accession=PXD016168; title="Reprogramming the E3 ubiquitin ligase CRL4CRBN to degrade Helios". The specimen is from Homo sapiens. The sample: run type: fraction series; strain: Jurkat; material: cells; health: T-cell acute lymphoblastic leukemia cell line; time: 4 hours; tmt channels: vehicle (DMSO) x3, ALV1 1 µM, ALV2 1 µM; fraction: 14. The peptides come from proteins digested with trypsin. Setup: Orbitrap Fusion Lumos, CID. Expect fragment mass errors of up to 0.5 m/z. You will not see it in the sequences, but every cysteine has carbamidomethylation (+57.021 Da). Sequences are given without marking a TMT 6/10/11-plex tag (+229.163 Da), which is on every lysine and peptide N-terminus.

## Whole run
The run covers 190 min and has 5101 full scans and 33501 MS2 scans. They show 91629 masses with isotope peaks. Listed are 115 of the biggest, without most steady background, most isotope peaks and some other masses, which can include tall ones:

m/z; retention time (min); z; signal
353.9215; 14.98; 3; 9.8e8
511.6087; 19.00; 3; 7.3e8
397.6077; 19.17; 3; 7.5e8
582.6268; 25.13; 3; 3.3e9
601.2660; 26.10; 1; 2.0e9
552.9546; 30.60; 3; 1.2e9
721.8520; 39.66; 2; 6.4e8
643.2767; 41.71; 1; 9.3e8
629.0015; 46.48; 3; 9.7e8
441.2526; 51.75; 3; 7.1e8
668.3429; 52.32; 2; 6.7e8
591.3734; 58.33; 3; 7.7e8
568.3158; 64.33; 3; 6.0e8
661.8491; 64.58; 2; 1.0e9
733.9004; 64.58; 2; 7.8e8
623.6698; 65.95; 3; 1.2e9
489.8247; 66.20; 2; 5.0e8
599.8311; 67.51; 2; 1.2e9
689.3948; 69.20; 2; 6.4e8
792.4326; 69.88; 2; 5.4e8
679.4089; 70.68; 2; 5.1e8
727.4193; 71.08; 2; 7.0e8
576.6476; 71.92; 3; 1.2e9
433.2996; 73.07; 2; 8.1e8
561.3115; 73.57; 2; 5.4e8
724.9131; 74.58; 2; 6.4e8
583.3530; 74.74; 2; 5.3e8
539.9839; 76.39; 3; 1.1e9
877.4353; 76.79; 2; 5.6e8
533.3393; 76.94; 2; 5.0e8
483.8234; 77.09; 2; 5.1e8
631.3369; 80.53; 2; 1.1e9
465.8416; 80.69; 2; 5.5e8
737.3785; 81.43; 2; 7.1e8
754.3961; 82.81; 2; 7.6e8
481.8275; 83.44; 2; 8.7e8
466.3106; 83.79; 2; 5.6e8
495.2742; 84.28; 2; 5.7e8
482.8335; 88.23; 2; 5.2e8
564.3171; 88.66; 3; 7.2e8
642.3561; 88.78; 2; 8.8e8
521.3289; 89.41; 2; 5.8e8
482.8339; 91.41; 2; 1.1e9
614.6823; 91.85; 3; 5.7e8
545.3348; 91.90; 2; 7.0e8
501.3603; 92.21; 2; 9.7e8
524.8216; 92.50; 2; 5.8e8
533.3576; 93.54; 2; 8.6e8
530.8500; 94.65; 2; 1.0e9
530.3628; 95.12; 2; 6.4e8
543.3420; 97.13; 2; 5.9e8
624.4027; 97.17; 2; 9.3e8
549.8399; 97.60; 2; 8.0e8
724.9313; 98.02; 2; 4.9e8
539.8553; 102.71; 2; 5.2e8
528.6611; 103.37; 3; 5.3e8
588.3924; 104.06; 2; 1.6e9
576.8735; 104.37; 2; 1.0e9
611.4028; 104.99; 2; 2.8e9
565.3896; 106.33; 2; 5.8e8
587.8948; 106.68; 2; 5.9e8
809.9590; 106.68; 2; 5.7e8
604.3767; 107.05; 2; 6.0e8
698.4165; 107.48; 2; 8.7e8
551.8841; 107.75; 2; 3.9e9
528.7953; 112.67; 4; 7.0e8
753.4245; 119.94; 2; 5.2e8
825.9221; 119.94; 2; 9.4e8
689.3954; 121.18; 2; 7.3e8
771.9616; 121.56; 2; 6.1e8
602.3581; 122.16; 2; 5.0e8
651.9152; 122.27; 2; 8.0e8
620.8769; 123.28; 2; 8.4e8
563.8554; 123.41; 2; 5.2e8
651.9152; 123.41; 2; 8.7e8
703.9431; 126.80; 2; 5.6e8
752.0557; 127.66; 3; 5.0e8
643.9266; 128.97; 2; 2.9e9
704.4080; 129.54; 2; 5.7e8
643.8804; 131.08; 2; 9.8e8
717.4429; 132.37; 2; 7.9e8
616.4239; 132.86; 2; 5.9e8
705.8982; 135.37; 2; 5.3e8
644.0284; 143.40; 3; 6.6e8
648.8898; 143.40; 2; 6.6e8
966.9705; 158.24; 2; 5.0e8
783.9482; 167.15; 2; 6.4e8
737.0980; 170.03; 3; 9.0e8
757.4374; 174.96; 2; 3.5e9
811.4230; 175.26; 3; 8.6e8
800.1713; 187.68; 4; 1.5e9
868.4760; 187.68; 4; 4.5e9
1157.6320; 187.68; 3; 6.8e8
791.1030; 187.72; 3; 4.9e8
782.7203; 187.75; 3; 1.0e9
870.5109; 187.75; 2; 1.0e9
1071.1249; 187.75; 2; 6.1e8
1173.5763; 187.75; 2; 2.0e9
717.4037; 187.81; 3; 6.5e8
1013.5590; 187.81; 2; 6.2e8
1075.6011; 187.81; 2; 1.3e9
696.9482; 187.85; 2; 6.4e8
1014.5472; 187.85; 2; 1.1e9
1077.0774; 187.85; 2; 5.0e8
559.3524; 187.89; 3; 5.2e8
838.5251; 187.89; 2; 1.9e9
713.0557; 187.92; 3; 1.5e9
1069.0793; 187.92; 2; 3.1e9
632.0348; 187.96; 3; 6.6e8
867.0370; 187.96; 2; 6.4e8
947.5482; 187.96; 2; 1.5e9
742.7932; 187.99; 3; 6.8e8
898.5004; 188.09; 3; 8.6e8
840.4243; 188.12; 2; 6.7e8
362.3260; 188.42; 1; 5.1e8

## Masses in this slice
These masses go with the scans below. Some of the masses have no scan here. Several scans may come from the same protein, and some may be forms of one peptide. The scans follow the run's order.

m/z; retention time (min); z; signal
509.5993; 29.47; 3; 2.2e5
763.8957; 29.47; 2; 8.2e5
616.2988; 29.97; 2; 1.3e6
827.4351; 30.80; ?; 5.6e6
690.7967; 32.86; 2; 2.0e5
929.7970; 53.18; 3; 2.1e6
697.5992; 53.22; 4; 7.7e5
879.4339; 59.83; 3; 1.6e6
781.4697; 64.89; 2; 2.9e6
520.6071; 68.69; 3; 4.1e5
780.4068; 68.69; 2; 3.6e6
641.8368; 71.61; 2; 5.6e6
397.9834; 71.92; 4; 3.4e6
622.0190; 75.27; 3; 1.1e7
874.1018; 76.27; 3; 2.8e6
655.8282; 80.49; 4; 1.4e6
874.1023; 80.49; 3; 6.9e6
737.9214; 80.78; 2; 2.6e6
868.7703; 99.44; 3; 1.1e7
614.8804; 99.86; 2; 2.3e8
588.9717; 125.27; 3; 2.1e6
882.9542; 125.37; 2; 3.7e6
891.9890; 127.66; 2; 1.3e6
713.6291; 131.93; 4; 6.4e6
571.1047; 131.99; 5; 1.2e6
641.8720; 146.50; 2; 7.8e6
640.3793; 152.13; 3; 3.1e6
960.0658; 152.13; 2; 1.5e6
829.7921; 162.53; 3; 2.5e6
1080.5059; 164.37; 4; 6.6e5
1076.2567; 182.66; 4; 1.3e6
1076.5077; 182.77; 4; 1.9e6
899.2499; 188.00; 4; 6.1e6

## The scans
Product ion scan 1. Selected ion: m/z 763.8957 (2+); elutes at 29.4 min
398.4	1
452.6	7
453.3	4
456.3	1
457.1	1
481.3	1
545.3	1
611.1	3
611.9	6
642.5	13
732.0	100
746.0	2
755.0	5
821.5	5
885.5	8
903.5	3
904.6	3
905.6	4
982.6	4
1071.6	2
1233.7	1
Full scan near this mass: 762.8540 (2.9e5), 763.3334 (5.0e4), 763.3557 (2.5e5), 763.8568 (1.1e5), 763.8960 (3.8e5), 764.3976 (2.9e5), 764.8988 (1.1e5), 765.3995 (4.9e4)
Candidates, best first:
* PAM[+15.9949]PQDSVPSPR	good, 90%
Ions assigned:
  642.5 b4 or y6
  885.5 y8 or b6
  755.0 prec-H2O++
  982.6 y9
  1071.6 b8
  545.3 b3
  456.3 y4
  398.4 b2

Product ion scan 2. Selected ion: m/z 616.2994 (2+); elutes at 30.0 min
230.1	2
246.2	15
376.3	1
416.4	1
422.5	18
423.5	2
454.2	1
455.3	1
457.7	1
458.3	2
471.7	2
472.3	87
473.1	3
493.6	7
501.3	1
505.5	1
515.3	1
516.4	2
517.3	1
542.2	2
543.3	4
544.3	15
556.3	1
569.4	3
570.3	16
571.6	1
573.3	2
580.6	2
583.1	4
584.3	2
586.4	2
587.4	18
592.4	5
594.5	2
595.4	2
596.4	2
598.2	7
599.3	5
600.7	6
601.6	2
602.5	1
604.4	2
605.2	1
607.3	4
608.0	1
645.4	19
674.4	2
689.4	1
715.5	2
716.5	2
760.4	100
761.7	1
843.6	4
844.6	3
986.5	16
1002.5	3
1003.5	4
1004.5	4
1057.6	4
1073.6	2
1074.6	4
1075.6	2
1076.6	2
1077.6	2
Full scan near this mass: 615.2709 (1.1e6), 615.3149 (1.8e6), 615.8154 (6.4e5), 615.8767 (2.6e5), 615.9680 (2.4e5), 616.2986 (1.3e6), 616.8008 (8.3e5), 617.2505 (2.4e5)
Candidates, best first:
* WNDDPEAR	firm, 98%
Ions assigned:
  760.4 b4
  472.3 y4
  645.4 b3
  587.4 y5
  570.3 y5-NH3
  986.5 b6
  246.2 y2
  607.3 prec-H2O++
  1057.6 b7
  473.1 y4 isotope
  569.4 y5-H2O

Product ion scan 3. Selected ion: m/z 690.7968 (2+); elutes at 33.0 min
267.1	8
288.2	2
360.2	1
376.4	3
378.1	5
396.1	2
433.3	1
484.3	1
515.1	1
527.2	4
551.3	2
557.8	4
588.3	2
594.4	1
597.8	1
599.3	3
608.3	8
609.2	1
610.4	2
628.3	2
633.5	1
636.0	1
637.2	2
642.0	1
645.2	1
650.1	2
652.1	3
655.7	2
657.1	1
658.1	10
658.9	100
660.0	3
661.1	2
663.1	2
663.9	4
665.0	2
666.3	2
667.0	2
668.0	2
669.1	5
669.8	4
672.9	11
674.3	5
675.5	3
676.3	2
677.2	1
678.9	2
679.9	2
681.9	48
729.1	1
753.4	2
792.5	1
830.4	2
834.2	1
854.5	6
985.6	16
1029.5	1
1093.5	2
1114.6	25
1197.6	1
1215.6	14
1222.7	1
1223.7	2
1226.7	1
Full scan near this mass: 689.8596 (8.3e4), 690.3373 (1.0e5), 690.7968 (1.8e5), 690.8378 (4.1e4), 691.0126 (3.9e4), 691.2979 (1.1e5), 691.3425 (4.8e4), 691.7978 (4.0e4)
Candidates, best first:
* SAYDSTMETM[+15.9949]	firm, 99%
Ions assigned:
  681.9 prec-H2O++
  1114.6 b8
  985.6 b7
  1215.6 b9
  267.1 y2
  854.5 b6
  378.1 y3-H2O
  527.2 y4
  396.1 y3
  666.3 b4
  551.3 b3

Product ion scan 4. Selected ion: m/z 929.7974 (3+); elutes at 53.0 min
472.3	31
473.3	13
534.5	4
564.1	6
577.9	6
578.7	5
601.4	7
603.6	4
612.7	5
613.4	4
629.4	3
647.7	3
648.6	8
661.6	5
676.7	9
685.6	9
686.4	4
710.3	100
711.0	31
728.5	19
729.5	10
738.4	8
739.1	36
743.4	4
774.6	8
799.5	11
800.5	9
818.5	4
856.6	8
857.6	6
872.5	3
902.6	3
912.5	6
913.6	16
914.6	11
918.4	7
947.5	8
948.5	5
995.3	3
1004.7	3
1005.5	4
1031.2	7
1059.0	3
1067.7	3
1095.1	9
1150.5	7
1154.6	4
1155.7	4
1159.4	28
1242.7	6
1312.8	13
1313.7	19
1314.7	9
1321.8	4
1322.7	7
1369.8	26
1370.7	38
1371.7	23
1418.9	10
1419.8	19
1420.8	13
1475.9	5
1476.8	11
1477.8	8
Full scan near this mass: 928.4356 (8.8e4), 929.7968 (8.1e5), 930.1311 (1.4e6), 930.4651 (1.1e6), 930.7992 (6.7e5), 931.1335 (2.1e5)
Candidates, best first:
* AEGAAVAGGPGSSAGPPPPSAEAAEPEAR	firm, 99%
Ions assigned:
  710.3 y14++
  472.3 y4
  1369.8 b15
  728.5 b6
  913.6 b9
  473.3 y4 isotope
  1312.8 b14
  914.6 b9 isotope
  799.5 b7
  729.5 b6 isotope
  1418.9 y14
  685.6 b15++
  738.4 y15++
  856.6 b8
  601.4 y5
  1475.9 y15
  1154.6 b12
  1321.8 y13
  1155.7 b12 isotope
  743.4 y7
  629.4 b5
  872.5 y8
  995.3 y22++
  1067.7 b11

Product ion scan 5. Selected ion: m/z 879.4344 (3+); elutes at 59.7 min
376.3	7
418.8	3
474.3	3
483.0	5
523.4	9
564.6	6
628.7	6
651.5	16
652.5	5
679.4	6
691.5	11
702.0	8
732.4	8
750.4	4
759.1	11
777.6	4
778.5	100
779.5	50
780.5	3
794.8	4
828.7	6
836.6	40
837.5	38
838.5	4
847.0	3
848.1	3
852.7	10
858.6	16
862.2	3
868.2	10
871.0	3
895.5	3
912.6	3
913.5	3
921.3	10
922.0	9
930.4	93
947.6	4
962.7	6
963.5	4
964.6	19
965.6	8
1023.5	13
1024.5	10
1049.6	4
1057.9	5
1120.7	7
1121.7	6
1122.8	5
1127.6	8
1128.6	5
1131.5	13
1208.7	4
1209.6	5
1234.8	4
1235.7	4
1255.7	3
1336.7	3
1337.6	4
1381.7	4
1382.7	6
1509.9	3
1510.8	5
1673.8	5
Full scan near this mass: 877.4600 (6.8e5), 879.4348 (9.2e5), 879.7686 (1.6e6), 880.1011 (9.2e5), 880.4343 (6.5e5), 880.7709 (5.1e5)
Candidates, best first:
* TSNFVPSSANM[+15.9949]QYQGQQM[+15.9949]K	firm, 99%
Ions assigned:
  778.5 b5
  779.5 y4
  836.6 y5
  964.6 y6
  858.6 b6-NH3
  651.5 y3
  1131.5 b18++
  759.1 y10++
  691.5 b11++
  523.4 y2
  1127.6 y7
  965.6 y6 isotope
  702.0 y9++
  1120.7 b9
  376.3 y1
  962.7 b7
  1121.7 b9 isotope
  679.4 b4
  483.0 y6++
  652.5 y3 isotope
  1128.6 y7 isotope
  1234.8 b10
  963.5 b7 isotope
  1049.6 b8
  1381.7 b11
  947.6 y6-NH3
  418.8 y5++
  780.5 y4 isotope
  1509.9 b12
  1255.7 y8

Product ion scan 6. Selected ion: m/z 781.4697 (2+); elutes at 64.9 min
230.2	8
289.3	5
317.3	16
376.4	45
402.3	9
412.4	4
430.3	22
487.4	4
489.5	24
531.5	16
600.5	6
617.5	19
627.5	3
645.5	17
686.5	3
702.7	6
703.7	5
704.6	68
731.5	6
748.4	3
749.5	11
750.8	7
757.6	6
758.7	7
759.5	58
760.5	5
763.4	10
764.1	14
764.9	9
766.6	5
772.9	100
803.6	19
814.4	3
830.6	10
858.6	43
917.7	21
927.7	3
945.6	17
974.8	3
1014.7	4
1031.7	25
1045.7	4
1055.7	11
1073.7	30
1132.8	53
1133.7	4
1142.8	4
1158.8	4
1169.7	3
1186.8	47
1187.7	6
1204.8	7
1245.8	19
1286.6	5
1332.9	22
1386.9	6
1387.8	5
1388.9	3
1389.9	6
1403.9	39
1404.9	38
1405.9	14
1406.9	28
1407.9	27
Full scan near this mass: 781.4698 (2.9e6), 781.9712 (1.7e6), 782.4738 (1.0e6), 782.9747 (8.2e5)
Candidates, best first:
* SITNNVSQIK	firm, 99%
Ions assigned:
  772.9 prec-H2O++
  704.6 y4
  759.5 b5
  1132.8 y8
  1186.8 b9
  376.4 y1
  858.6 b6
  1073.7 b8
  1031.7 y7
  489.5 y2
  430.3 b2
  917.7 y6
  803.6 y5
  1245.8 y9
  617.5 y3
  945.6 b7
  645.5 b4
  317.3 b1
  531.5 b3
  1055.7 b8-H2O
  830.6 a6
  402.3 a2 or y5++
  731.5 a5
  1187.7 b9 isotope
  600.5 y3-NH3
  289.3 a1
  760.5 b5 isotope
  412.4 b2-H2O
  1045.7 a8
  1014.7 y7-NH3
  1158.8 a9
  1133.7 y8 isotope
  1169.7 b9-NH3
  627.5 b4-H2O
  927.7 b7-H2O
  686.5 y4-H2O

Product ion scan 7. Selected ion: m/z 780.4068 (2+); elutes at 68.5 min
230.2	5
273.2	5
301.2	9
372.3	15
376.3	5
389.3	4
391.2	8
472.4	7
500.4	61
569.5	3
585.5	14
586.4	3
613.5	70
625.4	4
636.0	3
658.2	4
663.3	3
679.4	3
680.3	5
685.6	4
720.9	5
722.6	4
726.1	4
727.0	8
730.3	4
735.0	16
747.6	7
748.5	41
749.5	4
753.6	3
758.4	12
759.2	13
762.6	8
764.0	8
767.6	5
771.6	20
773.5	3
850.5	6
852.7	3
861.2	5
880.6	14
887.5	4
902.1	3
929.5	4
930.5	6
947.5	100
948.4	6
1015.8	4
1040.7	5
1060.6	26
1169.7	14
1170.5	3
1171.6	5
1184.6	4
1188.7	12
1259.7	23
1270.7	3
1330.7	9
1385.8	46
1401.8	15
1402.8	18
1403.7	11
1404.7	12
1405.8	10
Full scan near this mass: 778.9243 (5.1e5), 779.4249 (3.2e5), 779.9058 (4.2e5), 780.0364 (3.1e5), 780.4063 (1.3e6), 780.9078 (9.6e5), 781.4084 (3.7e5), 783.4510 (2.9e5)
Candidates, best first:
* AAQLPGLCETDR	firm, 99%
Ions assigned:
  947.5 y8
  613.5 b4
  500.4 b3
  1385.8 b11
  1060.6 y9
  1259.7 y11
  771.6 prec-H2O++
  372.3 b2
  880.6 b7
  1169.7 b9
  585.5 a4
  1188.7 y10
  301.2 b1
  391.2 y3
  472.4 a3
  850.5 y7
  948.4 y8 isotope
  930.5 y8-NH3
  1040.7 b8
  680.3 y5
  767.6 b6
  1171.6 y10-NH3
  929.5 y8-H2O
  663.3 y5-NH3
  1270.7 b10
  852.7 a7

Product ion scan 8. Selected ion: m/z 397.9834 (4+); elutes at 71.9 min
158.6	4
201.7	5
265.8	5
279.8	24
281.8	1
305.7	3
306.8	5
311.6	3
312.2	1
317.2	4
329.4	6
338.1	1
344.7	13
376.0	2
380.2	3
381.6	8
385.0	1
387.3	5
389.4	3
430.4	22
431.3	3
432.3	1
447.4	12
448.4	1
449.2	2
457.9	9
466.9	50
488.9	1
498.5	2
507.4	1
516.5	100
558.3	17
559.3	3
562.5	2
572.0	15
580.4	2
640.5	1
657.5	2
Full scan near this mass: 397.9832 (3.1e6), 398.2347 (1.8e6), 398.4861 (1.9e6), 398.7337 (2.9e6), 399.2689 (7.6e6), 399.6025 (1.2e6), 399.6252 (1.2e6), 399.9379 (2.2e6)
Candidates, best first:
* SLQVEQLLHHR	firm, 99%
Ions assigned:
  516.5 y8++
  466.9 y7++
  279.8 b3++
  430.4 b2
  558.3 b3
  344.7 y8+++
  457.9 b6++ or y7-H2O++
  387.3 y9+++
  317.2 b1
  559.3 b3 isotope
  580.4 y9++

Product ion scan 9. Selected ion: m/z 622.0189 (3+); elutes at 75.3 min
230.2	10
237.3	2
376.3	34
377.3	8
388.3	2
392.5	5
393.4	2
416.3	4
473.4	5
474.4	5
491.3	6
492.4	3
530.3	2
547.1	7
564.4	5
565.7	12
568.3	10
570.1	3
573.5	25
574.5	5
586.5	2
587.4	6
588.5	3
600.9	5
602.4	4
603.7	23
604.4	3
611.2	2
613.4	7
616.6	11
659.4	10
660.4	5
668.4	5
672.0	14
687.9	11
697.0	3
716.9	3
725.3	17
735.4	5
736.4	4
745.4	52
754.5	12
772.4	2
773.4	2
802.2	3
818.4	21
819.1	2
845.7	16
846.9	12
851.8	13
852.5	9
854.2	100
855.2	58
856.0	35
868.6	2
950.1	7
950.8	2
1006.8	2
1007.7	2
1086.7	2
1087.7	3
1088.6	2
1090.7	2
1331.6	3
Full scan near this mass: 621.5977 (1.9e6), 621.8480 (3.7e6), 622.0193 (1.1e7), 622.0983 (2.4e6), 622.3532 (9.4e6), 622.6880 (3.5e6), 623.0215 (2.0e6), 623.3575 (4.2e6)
Candidates, best first:
* WNELKDEDK	firm, 99%
Ions assigned:
  745.4 b8++
  376.3 y1
  603.7 y6++
  725.3 y8++
  565.7 b5++
  754.5 b4-H2O
  687.9 b7++
  659.4 b3
  377.3 y1 isotope
  547.1 y5++
  491.3 y2
  473.4 y2-H2O
  660.4 b3 isotope
  735.4 y4
  416.3 b1
  602.4 y3-H2O
  492.4 y2 isotope
  530.3 b2
  388.3 a1
  772.4 b4

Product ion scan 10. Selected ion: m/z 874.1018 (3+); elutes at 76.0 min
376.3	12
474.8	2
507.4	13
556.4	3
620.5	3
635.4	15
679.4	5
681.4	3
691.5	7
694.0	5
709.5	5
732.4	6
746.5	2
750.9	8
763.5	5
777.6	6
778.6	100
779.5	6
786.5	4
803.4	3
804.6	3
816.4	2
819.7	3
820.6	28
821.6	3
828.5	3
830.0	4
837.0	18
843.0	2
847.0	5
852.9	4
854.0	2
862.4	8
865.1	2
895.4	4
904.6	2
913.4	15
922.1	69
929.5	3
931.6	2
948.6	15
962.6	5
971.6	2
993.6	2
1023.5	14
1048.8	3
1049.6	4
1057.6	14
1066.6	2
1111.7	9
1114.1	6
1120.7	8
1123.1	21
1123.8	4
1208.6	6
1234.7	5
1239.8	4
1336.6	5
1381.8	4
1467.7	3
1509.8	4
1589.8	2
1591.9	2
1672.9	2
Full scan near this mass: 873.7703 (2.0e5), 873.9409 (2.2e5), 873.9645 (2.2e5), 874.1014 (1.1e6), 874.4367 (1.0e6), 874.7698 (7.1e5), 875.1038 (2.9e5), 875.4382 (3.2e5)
Compared with scan 5, this peptide measures about 16.00 Da lighter. Recurring here: that scan's b5, b8, b9, b10, b11, b11++, b12 and y1. Shifted by that mass, divided by the ion's charge: scan 5's b18++ to 1123.1, y2 to 507.4, y3 to 635.4, y4 to 763.5, y5 to 820.6.
Candidates, best first:
* TSNFVPSSANM[+15.9949]QYQGQQMK	firm, 99%
Ions assigned:
  778.6 b5
  922.1 y14++
  820.6 y5
  1123.1 b18++
  837.0 b13++
  635.4 y3
  948.6 y6
  913.4 y14-NH3++ or y14-H2O++
  1057.6 b17++
  507.4 y2
  376.3 y1
  1111.7 y7
  1120.7 b9
  750.9 y10++
  691.5 b11++
  779.5 b5 isotope
  1114.1 b18-H2O++
  679.4 b4
  1234.7 b10
  763.5 y4
  694.0 y9++
  1239.8 y8
  1049.6 b8
  830.0 y12++
  1509.8 b12
  1381.8 b11
  786.5 y11++
  821.6 y5 isotope
  929.5 b15++
  556.4 y7++
  620.5 y8++
  931.6 y6-NH3
  1672.9 b13
  993.6 b16++
  971.6 y15++

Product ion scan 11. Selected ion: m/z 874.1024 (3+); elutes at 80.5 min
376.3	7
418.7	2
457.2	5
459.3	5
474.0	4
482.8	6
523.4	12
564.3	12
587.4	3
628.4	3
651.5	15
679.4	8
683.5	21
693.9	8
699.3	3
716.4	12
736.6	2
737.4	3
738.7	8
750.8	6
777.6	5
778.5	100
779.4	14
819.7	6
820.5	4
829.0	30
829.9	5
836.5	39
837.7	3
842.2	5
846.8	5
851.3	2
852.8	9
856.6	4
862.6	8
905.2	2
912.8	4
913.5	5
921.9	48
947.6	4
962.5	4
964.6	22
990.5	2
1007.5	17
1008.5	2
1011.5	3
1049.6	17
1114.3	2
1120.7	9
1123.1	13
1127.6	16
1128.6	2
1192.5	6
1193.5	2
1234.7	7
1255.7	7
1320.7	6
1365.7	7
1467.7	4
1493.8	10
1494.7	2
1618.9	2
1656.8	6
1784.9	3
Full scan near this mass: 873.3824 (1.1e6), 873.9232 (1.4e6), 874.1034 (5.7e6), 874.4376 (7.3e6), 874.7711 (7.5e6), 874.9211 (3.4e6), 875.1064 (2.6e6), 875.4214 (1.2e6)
Same precursor as scan 10, but 5 min later. A modification may sit on another residue here, which would move the fragments between the two sites. Recurring here: scan 10's b5, b8, b9, b10, b18++, y1, y9++ and y10++.
Candidates, best first:
* TSNFVPSSANMQYQGQQM[+15.9949]K	firm, 99%
Ions assigned:
  778.5 b5
  921.9 y14++ or b15++
  836.5 y5
  829.0 b13++
  964.6 y6
  683.5 b11++
  1049.6 b8
  1127.6 y7
  651.5 y3
  1123.1 b18++
  523.4 y2
  564.3 y7++
  1493.8 b12
  1120.7 b9
  679.4 b4
  693.9 y9++
  1365.7 b11
  1234.7 b10
  1255.7 y8
  376.3 y1
  750.8 y10++
  1656.8 b13
  947.6 y6-NH3
  962.5 b7
  628.4 y8++
  1784.9 b14
  837.7 y5 isotope
  1128.6 y7 isotope
  1494.7 b12 isotope

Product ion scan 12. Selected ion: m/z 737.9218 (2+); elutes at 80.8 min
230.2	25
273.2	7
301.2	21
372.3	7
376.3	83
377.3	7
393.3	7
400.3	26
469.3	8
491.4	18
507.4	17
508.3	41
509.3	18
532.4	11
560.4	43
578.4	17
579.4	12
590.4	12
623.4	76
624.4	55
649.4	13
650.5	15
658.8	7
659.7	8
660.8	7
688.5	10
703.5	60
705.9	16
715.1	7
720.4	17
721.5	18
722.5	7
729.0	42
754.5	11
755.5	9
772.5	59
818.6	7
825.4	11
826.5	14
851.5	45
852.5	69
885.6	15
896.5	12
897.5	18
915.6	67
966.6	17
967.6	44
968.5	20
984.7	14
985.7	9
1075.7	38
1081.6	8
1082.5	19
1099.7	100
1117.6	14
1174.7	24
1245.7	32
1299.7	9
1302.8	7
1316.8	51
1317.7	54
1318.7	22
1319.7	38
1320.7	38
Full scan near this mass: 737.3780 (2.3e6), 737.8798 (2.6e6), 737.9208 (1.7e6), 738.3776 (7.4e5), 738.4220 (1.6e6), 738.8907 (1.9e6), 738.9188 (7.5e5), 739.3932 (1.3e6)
Candidates, best first:
* AVCPDLVDK	firm, 99%
Ions assigned:
  1099.7 b8
  376.3 y1
  915.6 y6
  703.5 y4
  772.5 b5
  560.4 b3
  729.0 prec-H2O++
  1075.7 y7
  400.3 b2
  1174.7 y8
  301.2 b1
  897.5 y6-H2O
  491.4 y2
  966.6 b7-H2O
  885.6 b6
  984.7 b7
  590.4 y3
  754.5 b5-H2O
  532.4 a3
  985.7 b7 isotope
  1081.6 b8-H2O
  273.2 a1
  372.3 a2
  377.3 y1 isotope
  818.6 y5

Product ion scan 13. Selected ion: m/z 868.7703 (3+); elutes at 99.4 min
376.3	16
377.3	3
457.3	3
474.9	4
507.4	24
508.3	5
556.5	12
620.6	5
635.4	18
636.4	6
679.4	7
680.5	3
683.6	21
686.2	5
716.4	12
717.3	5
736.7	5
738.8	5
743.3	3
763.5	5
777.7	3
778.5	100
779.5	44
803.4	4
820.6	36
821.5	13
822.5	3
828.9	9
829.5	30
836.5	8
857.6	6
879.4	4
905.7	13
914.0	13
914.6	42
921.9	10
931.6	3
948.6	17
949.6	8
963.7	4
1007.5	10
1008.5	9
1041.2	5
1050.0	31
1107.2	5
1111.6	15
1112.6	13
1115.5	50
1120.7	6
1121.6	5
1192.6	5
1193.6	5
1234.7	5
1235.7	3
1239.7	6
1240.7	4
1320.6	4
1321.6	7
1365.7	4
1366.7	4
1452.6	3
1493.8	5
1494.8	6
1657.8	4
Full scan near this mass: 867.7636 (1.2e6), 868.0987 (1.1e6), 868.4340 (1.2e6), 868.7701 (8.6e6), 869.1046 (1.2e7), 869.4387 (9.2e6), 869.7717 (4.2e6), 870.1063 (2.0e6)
Relative to scan 10, the neutral mass is about 15.99 Da lighter. The peaks in common include scan 10's y3, y4, y5, y6, y7, y7++, y8 and y8++. Moved by the same mass, divided by the ion's charge: scan 10's b11 to 1365.7, b11++ to 683.6, b12 to 1493.8, b13++ to 828.9, b15++ to 921.9.
Candidates, best first:
* TSNFVPSSANMQYQGQQMK	firm, 99%
Ions assigned:
  778.5 b5 or y11++
  820.6 y5
  507.4 y2
  683.6 b11++
  635.4 y3
  948.6 y6
  376.3 y1
  1111.6 y7
  821.5 y5 isotope
  914.0 y14++
  1112.6 y7 isotope
  556.5 y7++
  921.9 b15++
  828.9 b13++
  949.6 y6 isotope
  679.4 b4
  636.4 y3 isotope
  1120.7 b9
  1239.7 y8
  857.6 b6-H2O
  763.5 y4
  686.2 y9++
  1121.6 b9 isotope
  1493.8 b12
  508.3 y2 isotope
  1234.7 b10
  620.6 y8++
  1365.7 b11
  1240.7 y8 isotope
  803.4 y5-NH3
  1366.7 b11 isotope
  963.7 y15++
  474.9 y6++
  377.3 y1 isotope
  1235.7 b10 isotope
  931.6 y6-NH3
  680.5 b4 isotope

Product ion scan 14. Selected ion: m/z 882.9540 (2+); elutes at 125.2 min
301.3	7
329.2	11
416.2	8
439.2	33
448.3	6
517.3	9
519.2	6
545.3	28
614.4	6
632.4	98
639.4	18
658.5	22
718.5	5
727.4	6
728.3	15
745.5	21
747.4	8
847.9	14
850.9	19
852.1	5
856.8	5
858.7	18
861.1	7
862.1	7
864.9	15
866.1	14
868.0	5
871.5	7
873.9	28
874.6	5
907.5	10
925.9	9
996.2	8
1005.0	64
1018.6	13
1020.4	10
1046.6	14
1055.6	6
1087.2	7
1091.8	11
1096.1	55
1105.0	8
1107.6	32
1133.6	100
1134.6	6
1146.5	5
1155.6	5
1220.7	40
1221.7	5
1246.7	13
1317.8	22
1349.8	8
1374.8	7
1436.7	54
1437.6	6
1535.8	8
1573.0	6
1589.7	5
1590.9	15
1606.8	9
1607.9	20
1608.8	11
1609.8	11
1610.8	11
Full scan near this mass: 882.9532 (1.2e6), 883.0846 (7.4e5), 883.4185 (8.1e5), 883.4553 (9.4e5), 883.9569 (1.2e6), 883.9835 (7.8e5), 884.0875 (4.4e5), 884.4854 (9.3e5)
Candidates, best first:
* VSELSLCDLAGSER	firm, 99%
Ions assigned:
  1133.6 b8
  632.4 y6
  1436.7 y13
  1220.7 y11
  1107.6 y10
  873.9 prec-H2O++
  545.3 b3
  1317.8 b10
  658.5 b4
  745.5 b5
  858.7 b6
  1590.9 b13
  1246.7 b9
  1018.6 b7
  329.2 b1
  907.5 y8
  1020.4 y9
  517.3 a3
  416.2 b2
  1349.8 y12
  747.4 y7
  301.3 a1
  1374.8 b11
  727.4 b5-H2O
  1134.6 b8 isotope
  614.4 y6-H2O
  448.3 y4
  519.2 y5
  1437.6 y13 isotope
  1573.0 b13-H2O
  1221.7 y11 isotope

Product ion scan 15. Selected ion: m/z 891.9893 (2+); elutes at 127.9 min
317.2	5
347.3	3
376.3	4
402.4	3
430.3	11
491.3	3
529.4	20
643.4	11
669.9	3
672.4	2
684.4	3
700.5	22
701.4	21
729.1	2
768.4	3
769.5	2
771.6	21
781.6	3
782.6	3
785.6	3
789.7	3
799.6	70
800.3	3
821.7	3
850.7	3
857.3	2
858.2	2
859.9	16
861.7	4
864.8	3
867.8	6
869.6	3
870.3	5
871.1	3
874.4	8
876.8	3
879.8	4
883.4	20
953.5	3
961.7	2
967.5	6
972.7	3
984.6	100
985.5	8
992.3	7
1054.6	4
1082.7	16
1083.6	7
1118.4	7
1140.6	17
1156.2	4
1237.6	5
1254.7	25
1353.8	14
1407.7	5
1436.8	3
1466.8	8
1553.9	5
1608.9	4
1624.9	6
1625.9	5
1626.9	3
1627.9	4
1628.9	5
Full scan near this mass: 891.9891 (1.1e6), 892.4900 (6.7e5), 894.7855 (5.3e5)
Candidates, best first:
* SLVNGVPWPQEATR	firm, 99%
Ions assigned:
  984.6 y8
  799.6 b6
  1254.7 y11
  700.5 b5
  771.6 a6
  701.4 y6
  529.4 b3
  1140.6 y10
  1082.7 b8
  1353.8 y12
  643.4 b4
  430.3 b2
  985.5 y8 isotope
  1466.8 y13
  967.5 y8-NH3
  317.2 b1
  1237.6 y11-NH3
  1608.9 b13
  1436.8 b11
  782.6 b6-NH3
  402.4 a2
  869.6 y7-H2O
  781.6 b6-H2O
  684.4 y6-NH3
  347.3 y3
  672.4 a5

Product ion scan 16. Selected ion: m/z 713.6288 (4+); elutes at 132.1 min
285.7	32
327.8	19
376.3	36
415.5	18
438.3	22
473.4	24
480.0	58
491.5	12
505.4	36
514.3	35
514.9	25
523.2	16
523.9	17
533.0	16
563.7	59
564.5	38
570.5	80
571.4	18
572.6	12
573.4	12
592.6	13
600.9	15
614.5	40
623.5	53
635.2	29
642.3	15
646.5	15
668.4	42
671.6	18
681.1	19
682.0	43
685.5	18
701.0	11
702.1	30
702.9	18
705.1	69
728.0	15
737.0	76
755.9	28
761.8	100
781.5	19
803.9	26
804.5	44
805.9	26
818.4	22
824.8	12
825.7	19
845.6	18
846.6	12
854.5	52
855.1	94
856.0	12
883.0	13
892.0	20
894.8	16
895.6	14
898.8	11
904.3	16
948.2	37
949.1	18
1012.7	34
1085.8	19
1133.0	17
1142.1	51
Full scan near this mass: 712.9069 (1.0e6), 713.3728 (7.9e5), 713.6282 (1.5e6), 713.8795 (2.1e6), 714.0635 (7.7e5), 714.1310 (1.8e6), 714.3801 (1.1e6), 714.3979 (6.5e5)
Candidates, best first:
* AHPFFESVTWENLHQQTPPK	firm, 99%
Ions assigned:
  761.8 b17+++
  570.5 y3
  480.0 b6++
  623.5 b9++
  854.5 y12++
  376.3 y1
  285.7 y3++
  803.9 y11++
  473.4 y2
  438.3 b2
  1085.8 y16++
  671.6 y4
  415.5 b5++
  571.4 y3 isotope
  904.3 y13++
  894.8 b13++
  523.2 b7++
  533.0 y7++
  728.0 b16+++
  646.5 y9++

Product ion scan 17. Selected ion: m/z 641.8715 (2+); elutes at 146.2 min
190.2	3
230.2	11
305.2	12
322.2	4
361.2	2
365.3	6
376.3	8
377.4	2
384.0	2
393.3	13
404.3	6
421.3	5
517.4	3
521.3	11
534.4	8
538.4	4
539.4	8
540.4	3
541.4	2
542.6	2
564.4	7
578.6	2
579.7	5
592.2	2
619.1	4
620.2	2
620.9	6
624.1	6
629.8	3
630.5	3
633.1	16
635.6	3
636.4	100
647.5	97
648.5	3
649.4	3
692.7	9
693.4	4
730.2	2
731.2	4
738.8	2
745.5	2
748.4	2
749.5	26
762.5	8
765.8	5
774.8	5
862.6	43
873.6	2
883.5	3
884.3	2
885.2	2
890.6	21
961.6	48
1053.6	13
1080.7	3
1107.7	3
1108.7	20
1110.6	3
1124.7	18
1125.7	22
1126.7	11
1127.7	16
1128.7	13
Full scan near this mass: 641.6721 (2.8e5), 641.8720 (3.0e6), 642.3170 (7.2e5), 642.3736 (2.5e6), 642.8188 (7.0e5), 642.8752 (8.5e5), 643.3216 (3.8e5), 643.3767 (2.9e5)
Candidates, best first:
* YQDILVFR	firm, 99%
Ions assigned:
  636.4 b3
  647.5 y5
  961.6 b6
  862.6 b5
  749.5 b4
  890.6 y7
  1108.7 b7
  633.1 prec-H2O++
  393.3 b1
  305.2 y2-NH3
  521.3 b2
  534.4 y4
  762.5 y6
  404.3 y3-NH3
  365.3 a1
  421.3 y3
  322.2 y2
  630.5 y5-NH3
  648.5 y5 isotope
  1080.7 a7
  517.4 y4-NH3

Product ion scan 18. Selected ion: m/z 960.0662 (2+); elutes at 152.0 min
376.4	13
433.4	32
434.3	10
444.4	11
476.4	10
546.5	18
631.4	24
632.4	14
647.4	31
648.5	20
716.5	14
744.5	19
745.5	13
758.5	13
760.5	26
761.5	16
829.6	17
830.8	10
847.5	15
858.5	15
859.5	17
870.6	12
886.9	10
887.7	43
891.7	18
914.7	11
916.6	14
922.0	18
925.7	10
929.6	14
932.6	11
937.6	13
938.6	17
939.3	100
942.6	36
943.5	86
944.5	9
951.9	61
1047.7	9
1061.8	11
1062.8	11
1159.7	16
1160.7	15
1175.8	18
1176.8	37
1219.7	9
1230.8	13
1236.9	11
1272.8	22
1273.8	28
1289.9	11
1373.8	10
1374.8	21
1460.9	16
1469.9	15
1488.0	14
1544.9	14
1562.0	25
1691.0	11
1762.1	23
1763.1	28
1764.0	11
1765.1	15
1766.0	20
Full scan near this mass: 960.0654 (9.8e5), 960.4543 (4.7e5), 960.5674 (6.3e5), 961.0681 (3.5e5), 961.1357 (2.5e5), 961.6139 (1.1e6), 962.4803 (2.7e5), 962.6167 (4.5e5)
Candidates, best first:
* ETGNINTSLLTLGK	firm, 98%
Ions assigned:
  942.6 b7-NH3 or y7-H2O
  433.4 y2
  647.4 y4
  760.5 y5
  631.4 b4
  1272.8 b10
  744.5 b5
  546.5 y3
  1175.8 y9
  761.5 y5 isotope
  1159.7 b9
  858.5 b6
  1469.9 b12-NH3
  1160.7 b9 isotope
  716.5 a5
  376.4 y1
  1061.8 y8
  1373.8 b11
  434.3 y2 isotope

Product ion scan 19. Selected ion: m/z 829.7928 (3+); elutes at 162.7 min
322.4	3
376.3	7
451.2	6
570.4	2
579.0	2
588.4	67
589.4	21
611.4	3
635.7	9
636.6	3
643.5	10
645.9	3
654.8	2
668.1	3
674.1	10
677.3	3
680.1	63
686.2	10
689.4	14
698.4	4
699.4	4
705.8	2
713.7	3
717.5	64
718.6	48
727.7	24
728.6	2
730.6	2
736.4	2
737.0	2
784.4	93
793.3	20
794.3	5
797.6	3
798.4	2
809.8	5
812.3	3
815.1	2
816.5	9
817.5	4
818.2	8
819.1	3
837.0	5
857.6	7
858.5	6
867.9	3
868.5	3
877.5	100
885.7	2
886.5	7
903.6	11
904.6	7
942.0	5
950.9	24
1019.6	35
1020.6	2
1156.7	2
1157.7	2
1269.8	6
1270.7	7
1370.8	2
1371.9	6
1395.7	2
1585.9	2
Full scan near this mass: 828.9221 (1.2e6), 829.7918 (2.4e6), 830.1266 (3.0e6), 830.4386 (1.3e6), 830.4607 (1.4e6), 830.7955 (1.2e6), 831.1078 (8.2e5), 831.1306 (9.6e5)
Candidates, best first:
* LLQEGSPSDITTLSVEPDK	firm, 99%
Ions assigned:
  784.4 b13-H2O++
  588.4 y3
  717.5 y4
  727.7 b12-H2O++
  950.9 b16++
  589.4 y3 isotope
  793.3 b13++
  903.6 y6
  686.2 b11++
  635.7 b10++
  816.5 y5
  376.3 y1
  904.6 y6 isotope
  857.6 b6
  1269.8 b10
  699.4 y4-H2O
  817.5 y5 isotope
  1370.8 b11
  1156.7 b9
  736.4 b12++

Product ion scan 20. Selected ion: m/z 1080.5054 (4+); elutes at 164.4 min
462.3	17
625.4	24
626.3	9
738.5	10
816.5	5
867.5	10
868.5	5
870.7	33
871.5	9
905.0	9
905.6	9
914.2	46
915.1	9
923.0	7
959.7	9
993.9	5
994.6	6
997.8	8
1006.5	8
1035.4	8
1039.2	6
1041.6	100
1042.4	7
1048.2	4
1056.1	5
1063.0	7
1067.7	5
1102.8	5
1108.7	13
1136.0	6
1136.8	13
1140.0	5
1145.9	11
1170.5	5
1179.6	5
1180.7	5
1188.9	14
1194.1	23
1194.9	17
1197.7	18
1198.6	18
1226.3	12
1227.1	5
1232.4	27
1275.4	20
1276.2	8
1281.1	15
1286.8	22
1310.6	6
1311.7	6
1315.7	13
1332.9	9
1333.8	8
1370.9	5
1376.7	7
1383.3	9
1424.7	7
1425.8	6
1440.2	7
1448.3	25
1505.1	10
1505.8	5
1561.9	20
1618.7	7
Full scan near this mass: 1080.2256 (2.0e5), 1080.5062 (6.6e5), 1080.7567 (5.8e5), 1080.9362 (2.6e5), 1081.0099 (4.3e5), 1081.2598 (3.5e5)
Candidates, best first:
* TSPLTSPTN[+0.9840]CSHGGLSPSM[+15.9949]LDYDTENLNSEEIYSSLR	fair, 70%
* TSPLTSPTNCSHGGLSPSM[+15.9949]LDYDTENLNSEEIYSSLR isolated at M+1	speculative, 15%
Ions assigned (best match):
  914.2 b16++
  870.7 b15++
  1448.3 b25++
  625.4 y5
  1194.1 b21++
  1561.9 b27++
  1197.7 y10
  462.3 y4
  1281.1 y22-H2O++
  1136.8 b20++
  867.5 y7
  1505.1 b26++
  738.5 y6
  626.3 y5 isotope
  1006.5 b18++
  1424.7 y12
  1376.7 b11
  1618.7 b28++
  1425.8 y12 isotope
  1311.7 y11 isotope
  1310.6 y11
  1179.6 y10-H2O
  868.5 y7 isotope
  816.5 b6

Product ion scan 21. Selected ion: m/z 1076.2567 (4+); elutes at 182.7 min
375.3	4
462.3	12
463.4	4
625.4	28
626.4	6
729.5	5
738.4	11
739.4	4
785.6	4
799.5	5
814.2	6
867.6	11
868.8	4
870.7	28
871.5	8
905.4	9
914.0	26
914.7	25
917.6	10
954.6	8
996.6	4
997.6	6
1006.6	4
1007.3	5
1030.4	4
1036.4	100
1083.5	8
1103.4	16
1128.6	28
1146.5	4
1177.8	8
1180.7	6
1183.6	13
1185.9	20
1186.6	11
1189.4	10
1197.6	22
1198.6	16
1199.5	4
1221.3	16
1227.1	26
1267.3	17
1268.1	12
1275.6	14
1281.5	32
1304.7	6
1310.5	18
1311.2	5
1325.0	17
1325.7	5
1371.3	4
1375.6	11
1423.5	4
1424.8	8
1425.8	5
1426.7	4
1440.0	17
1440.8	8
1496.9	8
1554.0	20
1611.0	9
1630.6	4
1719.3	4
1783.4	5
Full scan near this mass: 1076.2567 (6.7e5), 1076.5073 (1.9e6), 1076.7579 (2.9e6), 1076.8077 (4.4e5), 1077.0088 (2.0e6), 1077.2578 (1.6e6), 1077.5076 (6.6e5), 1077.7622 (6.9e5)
Candidates, best first:
* TSPLTSPTNCSHGGLSPSMLDYDTENLNSEEIYSSLR	firm, 99%
Ions assigned:
  1128.6 b9
  870.7 b15++
  625.4 y5
  914.0 b16++
  1197.6 y10
  1185.9 b21++
  1310.5 y11
  1267.3 b22++
  1440.0 b25++
  1325.0 b23++ or y36+++
  1198.6 y10 isotope
  462.3 y4
  867.6 y7
  1375.6 b11 or b24++
  738.4 y6
  1496.9 b26++
  1083.5 y9
  1424.8 y12
  1180.7 y10-NH3
  626.4 y5 isotope
  814.2 b14++
  1425.8 y12 isotope
  729.5 b5
  785.6 b13++
  375.3 y3
  463.4 y4 isotope
  1146.5 y19++
  739.4 y6 isotope

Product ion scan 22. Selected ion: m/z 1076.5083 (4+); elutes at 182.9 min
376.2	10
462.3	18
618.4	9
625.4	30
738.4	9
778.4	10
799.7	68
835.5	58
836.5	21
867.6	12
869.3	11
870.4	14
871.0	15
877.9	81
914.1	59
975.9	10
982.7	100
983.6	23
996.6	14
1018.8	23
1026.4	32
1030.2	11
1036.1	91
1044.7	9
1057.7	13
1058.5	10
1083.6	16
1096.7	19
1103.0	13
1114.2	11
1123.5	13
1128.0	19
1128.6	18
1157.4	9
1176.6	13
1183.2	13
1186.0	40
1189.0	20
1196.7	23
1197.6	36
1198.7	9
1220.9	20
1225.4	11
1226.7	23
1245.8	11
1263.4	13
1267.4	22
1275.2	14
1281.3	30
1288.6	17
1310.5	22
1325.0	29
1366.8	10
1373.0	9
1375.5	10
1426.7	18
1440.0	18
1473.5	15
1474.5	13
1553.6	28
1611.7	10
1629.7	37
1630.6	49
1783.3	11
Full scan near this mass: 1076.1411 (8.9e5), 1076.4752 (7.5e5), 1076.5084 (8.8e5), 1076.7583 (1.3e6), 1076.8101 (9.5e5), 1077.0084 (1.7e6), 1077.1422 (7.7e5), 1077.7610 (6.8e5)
Candidates, best first:
* TSPLTSPTNCSHGGLSPSMLDYDTENLNSEEIYSSLR isolated at M+1	good, 95%
Ions assigned:
  914.1 b16++
  1186.0 b21++
  1197.6 y10
  625.4 y5
  1325.0 b23++ or y36+++
  1553.6 y13 or b27++
  1267.4 b22++
  1310.5 y11
  1128.0 b20++
  1440.0 b25++
  1128.6 b9
  462.3 y4
  1288.6 b10
  1083.6 y9
  870.4 b15++
  996.6 y8 or b8-H2O
  1176.6 b21-H2O++
  1263.4 y34+++
  867.6 y7
  1783.3 b31++
  1375.5 b11 or b24++
  1198.7 y10 isotope
  738.4 y6

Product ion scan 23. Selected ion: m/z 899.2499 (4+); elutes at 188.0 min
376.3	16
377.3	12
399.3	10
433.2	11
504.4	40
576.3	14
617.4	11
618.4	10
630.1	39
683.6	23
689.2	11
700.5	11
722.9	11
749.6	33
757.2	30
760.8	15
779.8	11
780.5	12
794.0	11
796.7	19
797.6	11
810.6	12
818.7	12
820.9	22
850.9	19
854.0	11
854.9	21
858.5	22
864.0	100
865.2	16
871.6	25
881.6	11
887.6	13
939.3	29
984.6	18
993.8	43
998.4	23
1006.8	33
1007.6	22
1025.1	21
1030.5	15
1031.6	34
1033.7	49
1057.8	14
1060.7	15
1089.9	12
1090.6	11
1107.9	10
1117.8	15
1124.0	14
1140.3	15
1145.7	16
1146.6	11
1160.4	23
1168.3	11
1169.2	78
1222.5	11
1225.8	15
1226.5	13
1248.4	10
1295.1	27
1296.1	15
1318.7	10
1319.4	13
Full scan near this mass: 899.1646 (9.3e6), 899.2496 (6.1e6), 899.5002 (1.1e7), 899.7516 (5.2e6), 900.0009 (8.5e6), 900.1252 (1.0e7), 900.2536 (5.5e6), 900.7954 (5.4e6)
Candidates, best first:
* NLLILYDAIGTLADSVGHHLNQPEYIQK	firm, 99%
Ions assigned:
  504.4 y2
  630.1 b9++
  1006.8 y6
  1295.1 b22++
  683.6 b4
  1007.6 y6 isotope
  796.7 b5
  1145.7 b8
  376.3 y1
  1140.3 y18++
  760.8 y18+++
  818.7 y11++
  780.5 y4
  1089.9 y17++
  797.6 b5 isotope
  1146.6 b8 isotope
  617.4 y3
  779.8 y19+++ or b5-NH3

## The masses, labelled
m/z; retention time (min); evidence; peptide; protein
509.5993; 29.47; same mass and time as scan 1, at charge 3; PAM[+15.9949]PQDSVPSPR; ACLY
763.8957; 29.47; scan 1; PAM[+15.9949]PQDSVPSPR; ACLY
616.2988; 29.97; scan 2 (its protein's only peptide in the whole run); WNDDPEAR; ETV3 (rests on one peptide)
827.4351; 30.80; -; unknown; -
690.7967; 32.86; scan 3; SAYDSTMETM[+15.9949]; ACLY
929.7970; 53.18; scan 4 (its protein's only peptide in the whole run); AEGAAVAGGPGSSAGPPPPSAEAAEPEAR; PER1 (rests on one peptide)
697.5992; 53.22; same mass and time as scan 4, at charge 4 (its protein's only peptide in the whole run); AEGAAVAGGPGSSAGPPPPSAEAAEPEAR; PER1 (rests on one peptide)
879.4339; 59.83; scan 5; TSNFVPSSANM[+15.9949]QYQGQQM[+15.9949]K; RBM33
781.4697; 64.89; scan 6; SITNNVSQIK; KIF20B
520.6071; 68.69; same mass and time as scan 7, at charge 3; AAQLPGLCETDR; NCOA1
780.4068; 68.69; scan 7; AAQLPGLCETDR; NCOA1
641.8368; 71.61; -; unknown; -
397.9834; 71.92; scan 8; SLQVEQLLHHR; SRM
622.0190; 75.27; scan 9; WNELKDEDK; TNPO2
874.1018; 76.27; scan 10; TSNFVPSSANM[+15.9949]QYQGQQMK; RBM33
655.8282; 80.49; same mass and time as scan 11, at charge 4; TSNFVPSSANMQYQGQQM[+15.9949]K; RBM33
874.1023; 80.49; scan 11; TSNFVPSSANMQYQGQQM[+15.9949]K; RBM33
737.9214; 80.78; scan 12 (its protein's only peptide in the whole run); AVCPDLVDK; DEDD (rests on one peptide)
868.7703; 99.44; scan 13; TSNFVPSSANMQYQGQQMK; RBM33
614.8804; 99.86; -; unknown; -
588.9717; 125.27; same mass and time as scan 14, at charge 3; VSELSLCDLAGSER; KIF20B
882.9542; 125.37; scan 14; VSELSLCDLAGSER; KIF20B
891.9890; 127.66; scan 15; SLVNGVPWPQEATR; NCOA1
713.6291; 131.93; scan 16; AHPFFESVTWENLHQQTPPK; PDPK1 (or a close relative)
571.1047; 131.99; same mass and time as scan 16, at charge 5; AHPFFESVTWENLHQQTPPK; PDPK1 (or a close relative)
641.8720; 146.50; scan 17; YQDILVFR; SRM
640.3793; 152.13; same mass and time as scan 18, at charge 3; ETGNINTSLLTLGK; KIF20B
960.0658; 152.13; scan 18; ETGNINTSLLTLGK; KIF20B
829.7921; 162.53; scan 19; LLQEGSPSDITTLSVEPDK; NCOA1
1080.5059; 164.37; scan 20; TSPLTSPTN[+0.9840]CSHGGLSPSM[+15.9949]LDYDTENLNSEEIYSSLR (uncertain); CLASP1 (or a close relative)
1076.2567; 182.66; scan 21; TSPLTSPTNCSHGGLSPSMLDYDTENLNSEEIYSSLR; CLASP1 (or a close relative)
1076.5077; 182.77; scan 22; TSPLTSPTNCSHGGLSPSMLDYDTENLNSEEIYSSLR isolated at M+1; CLASP1 (or a close relative)
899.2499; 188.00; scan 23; NLLILYDAIGTLADSVGHHLNQPEYIQK; TNPO2

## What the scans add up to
- Scans 1 and 3: 2 peptides of ATP-citrate synthase (ACLY, P53396). These scans cover residues 472-483 and 577-586 of its 1101 residues.
- Scans 6, 14 and 18: 3 peptides of Kinesin-like protein KIF20B (KIF20B, Q96Q89). These scans cover residues 373-386, 399-412 and 974-983 of its 1820 residues.
- Scans 7, 15 and 19: 3 peptides of Nuclear receptor coactivator 1 (NCOA1, Q15788). These scans cover residues 176-189, 693-711 and 824-835 of its 1441 residues.
- Scans 8 and 17: 2 peptides of Spermidine synthase (SRM, P19623). These scans cover residues 34-44 and 48-55 of its 302 residues.
- Scans 9 and 23: 2 peptides of Transportin-2 (TNPO2, O14787). These scans cover residues 534-561 and 570-578 of its 897 residues.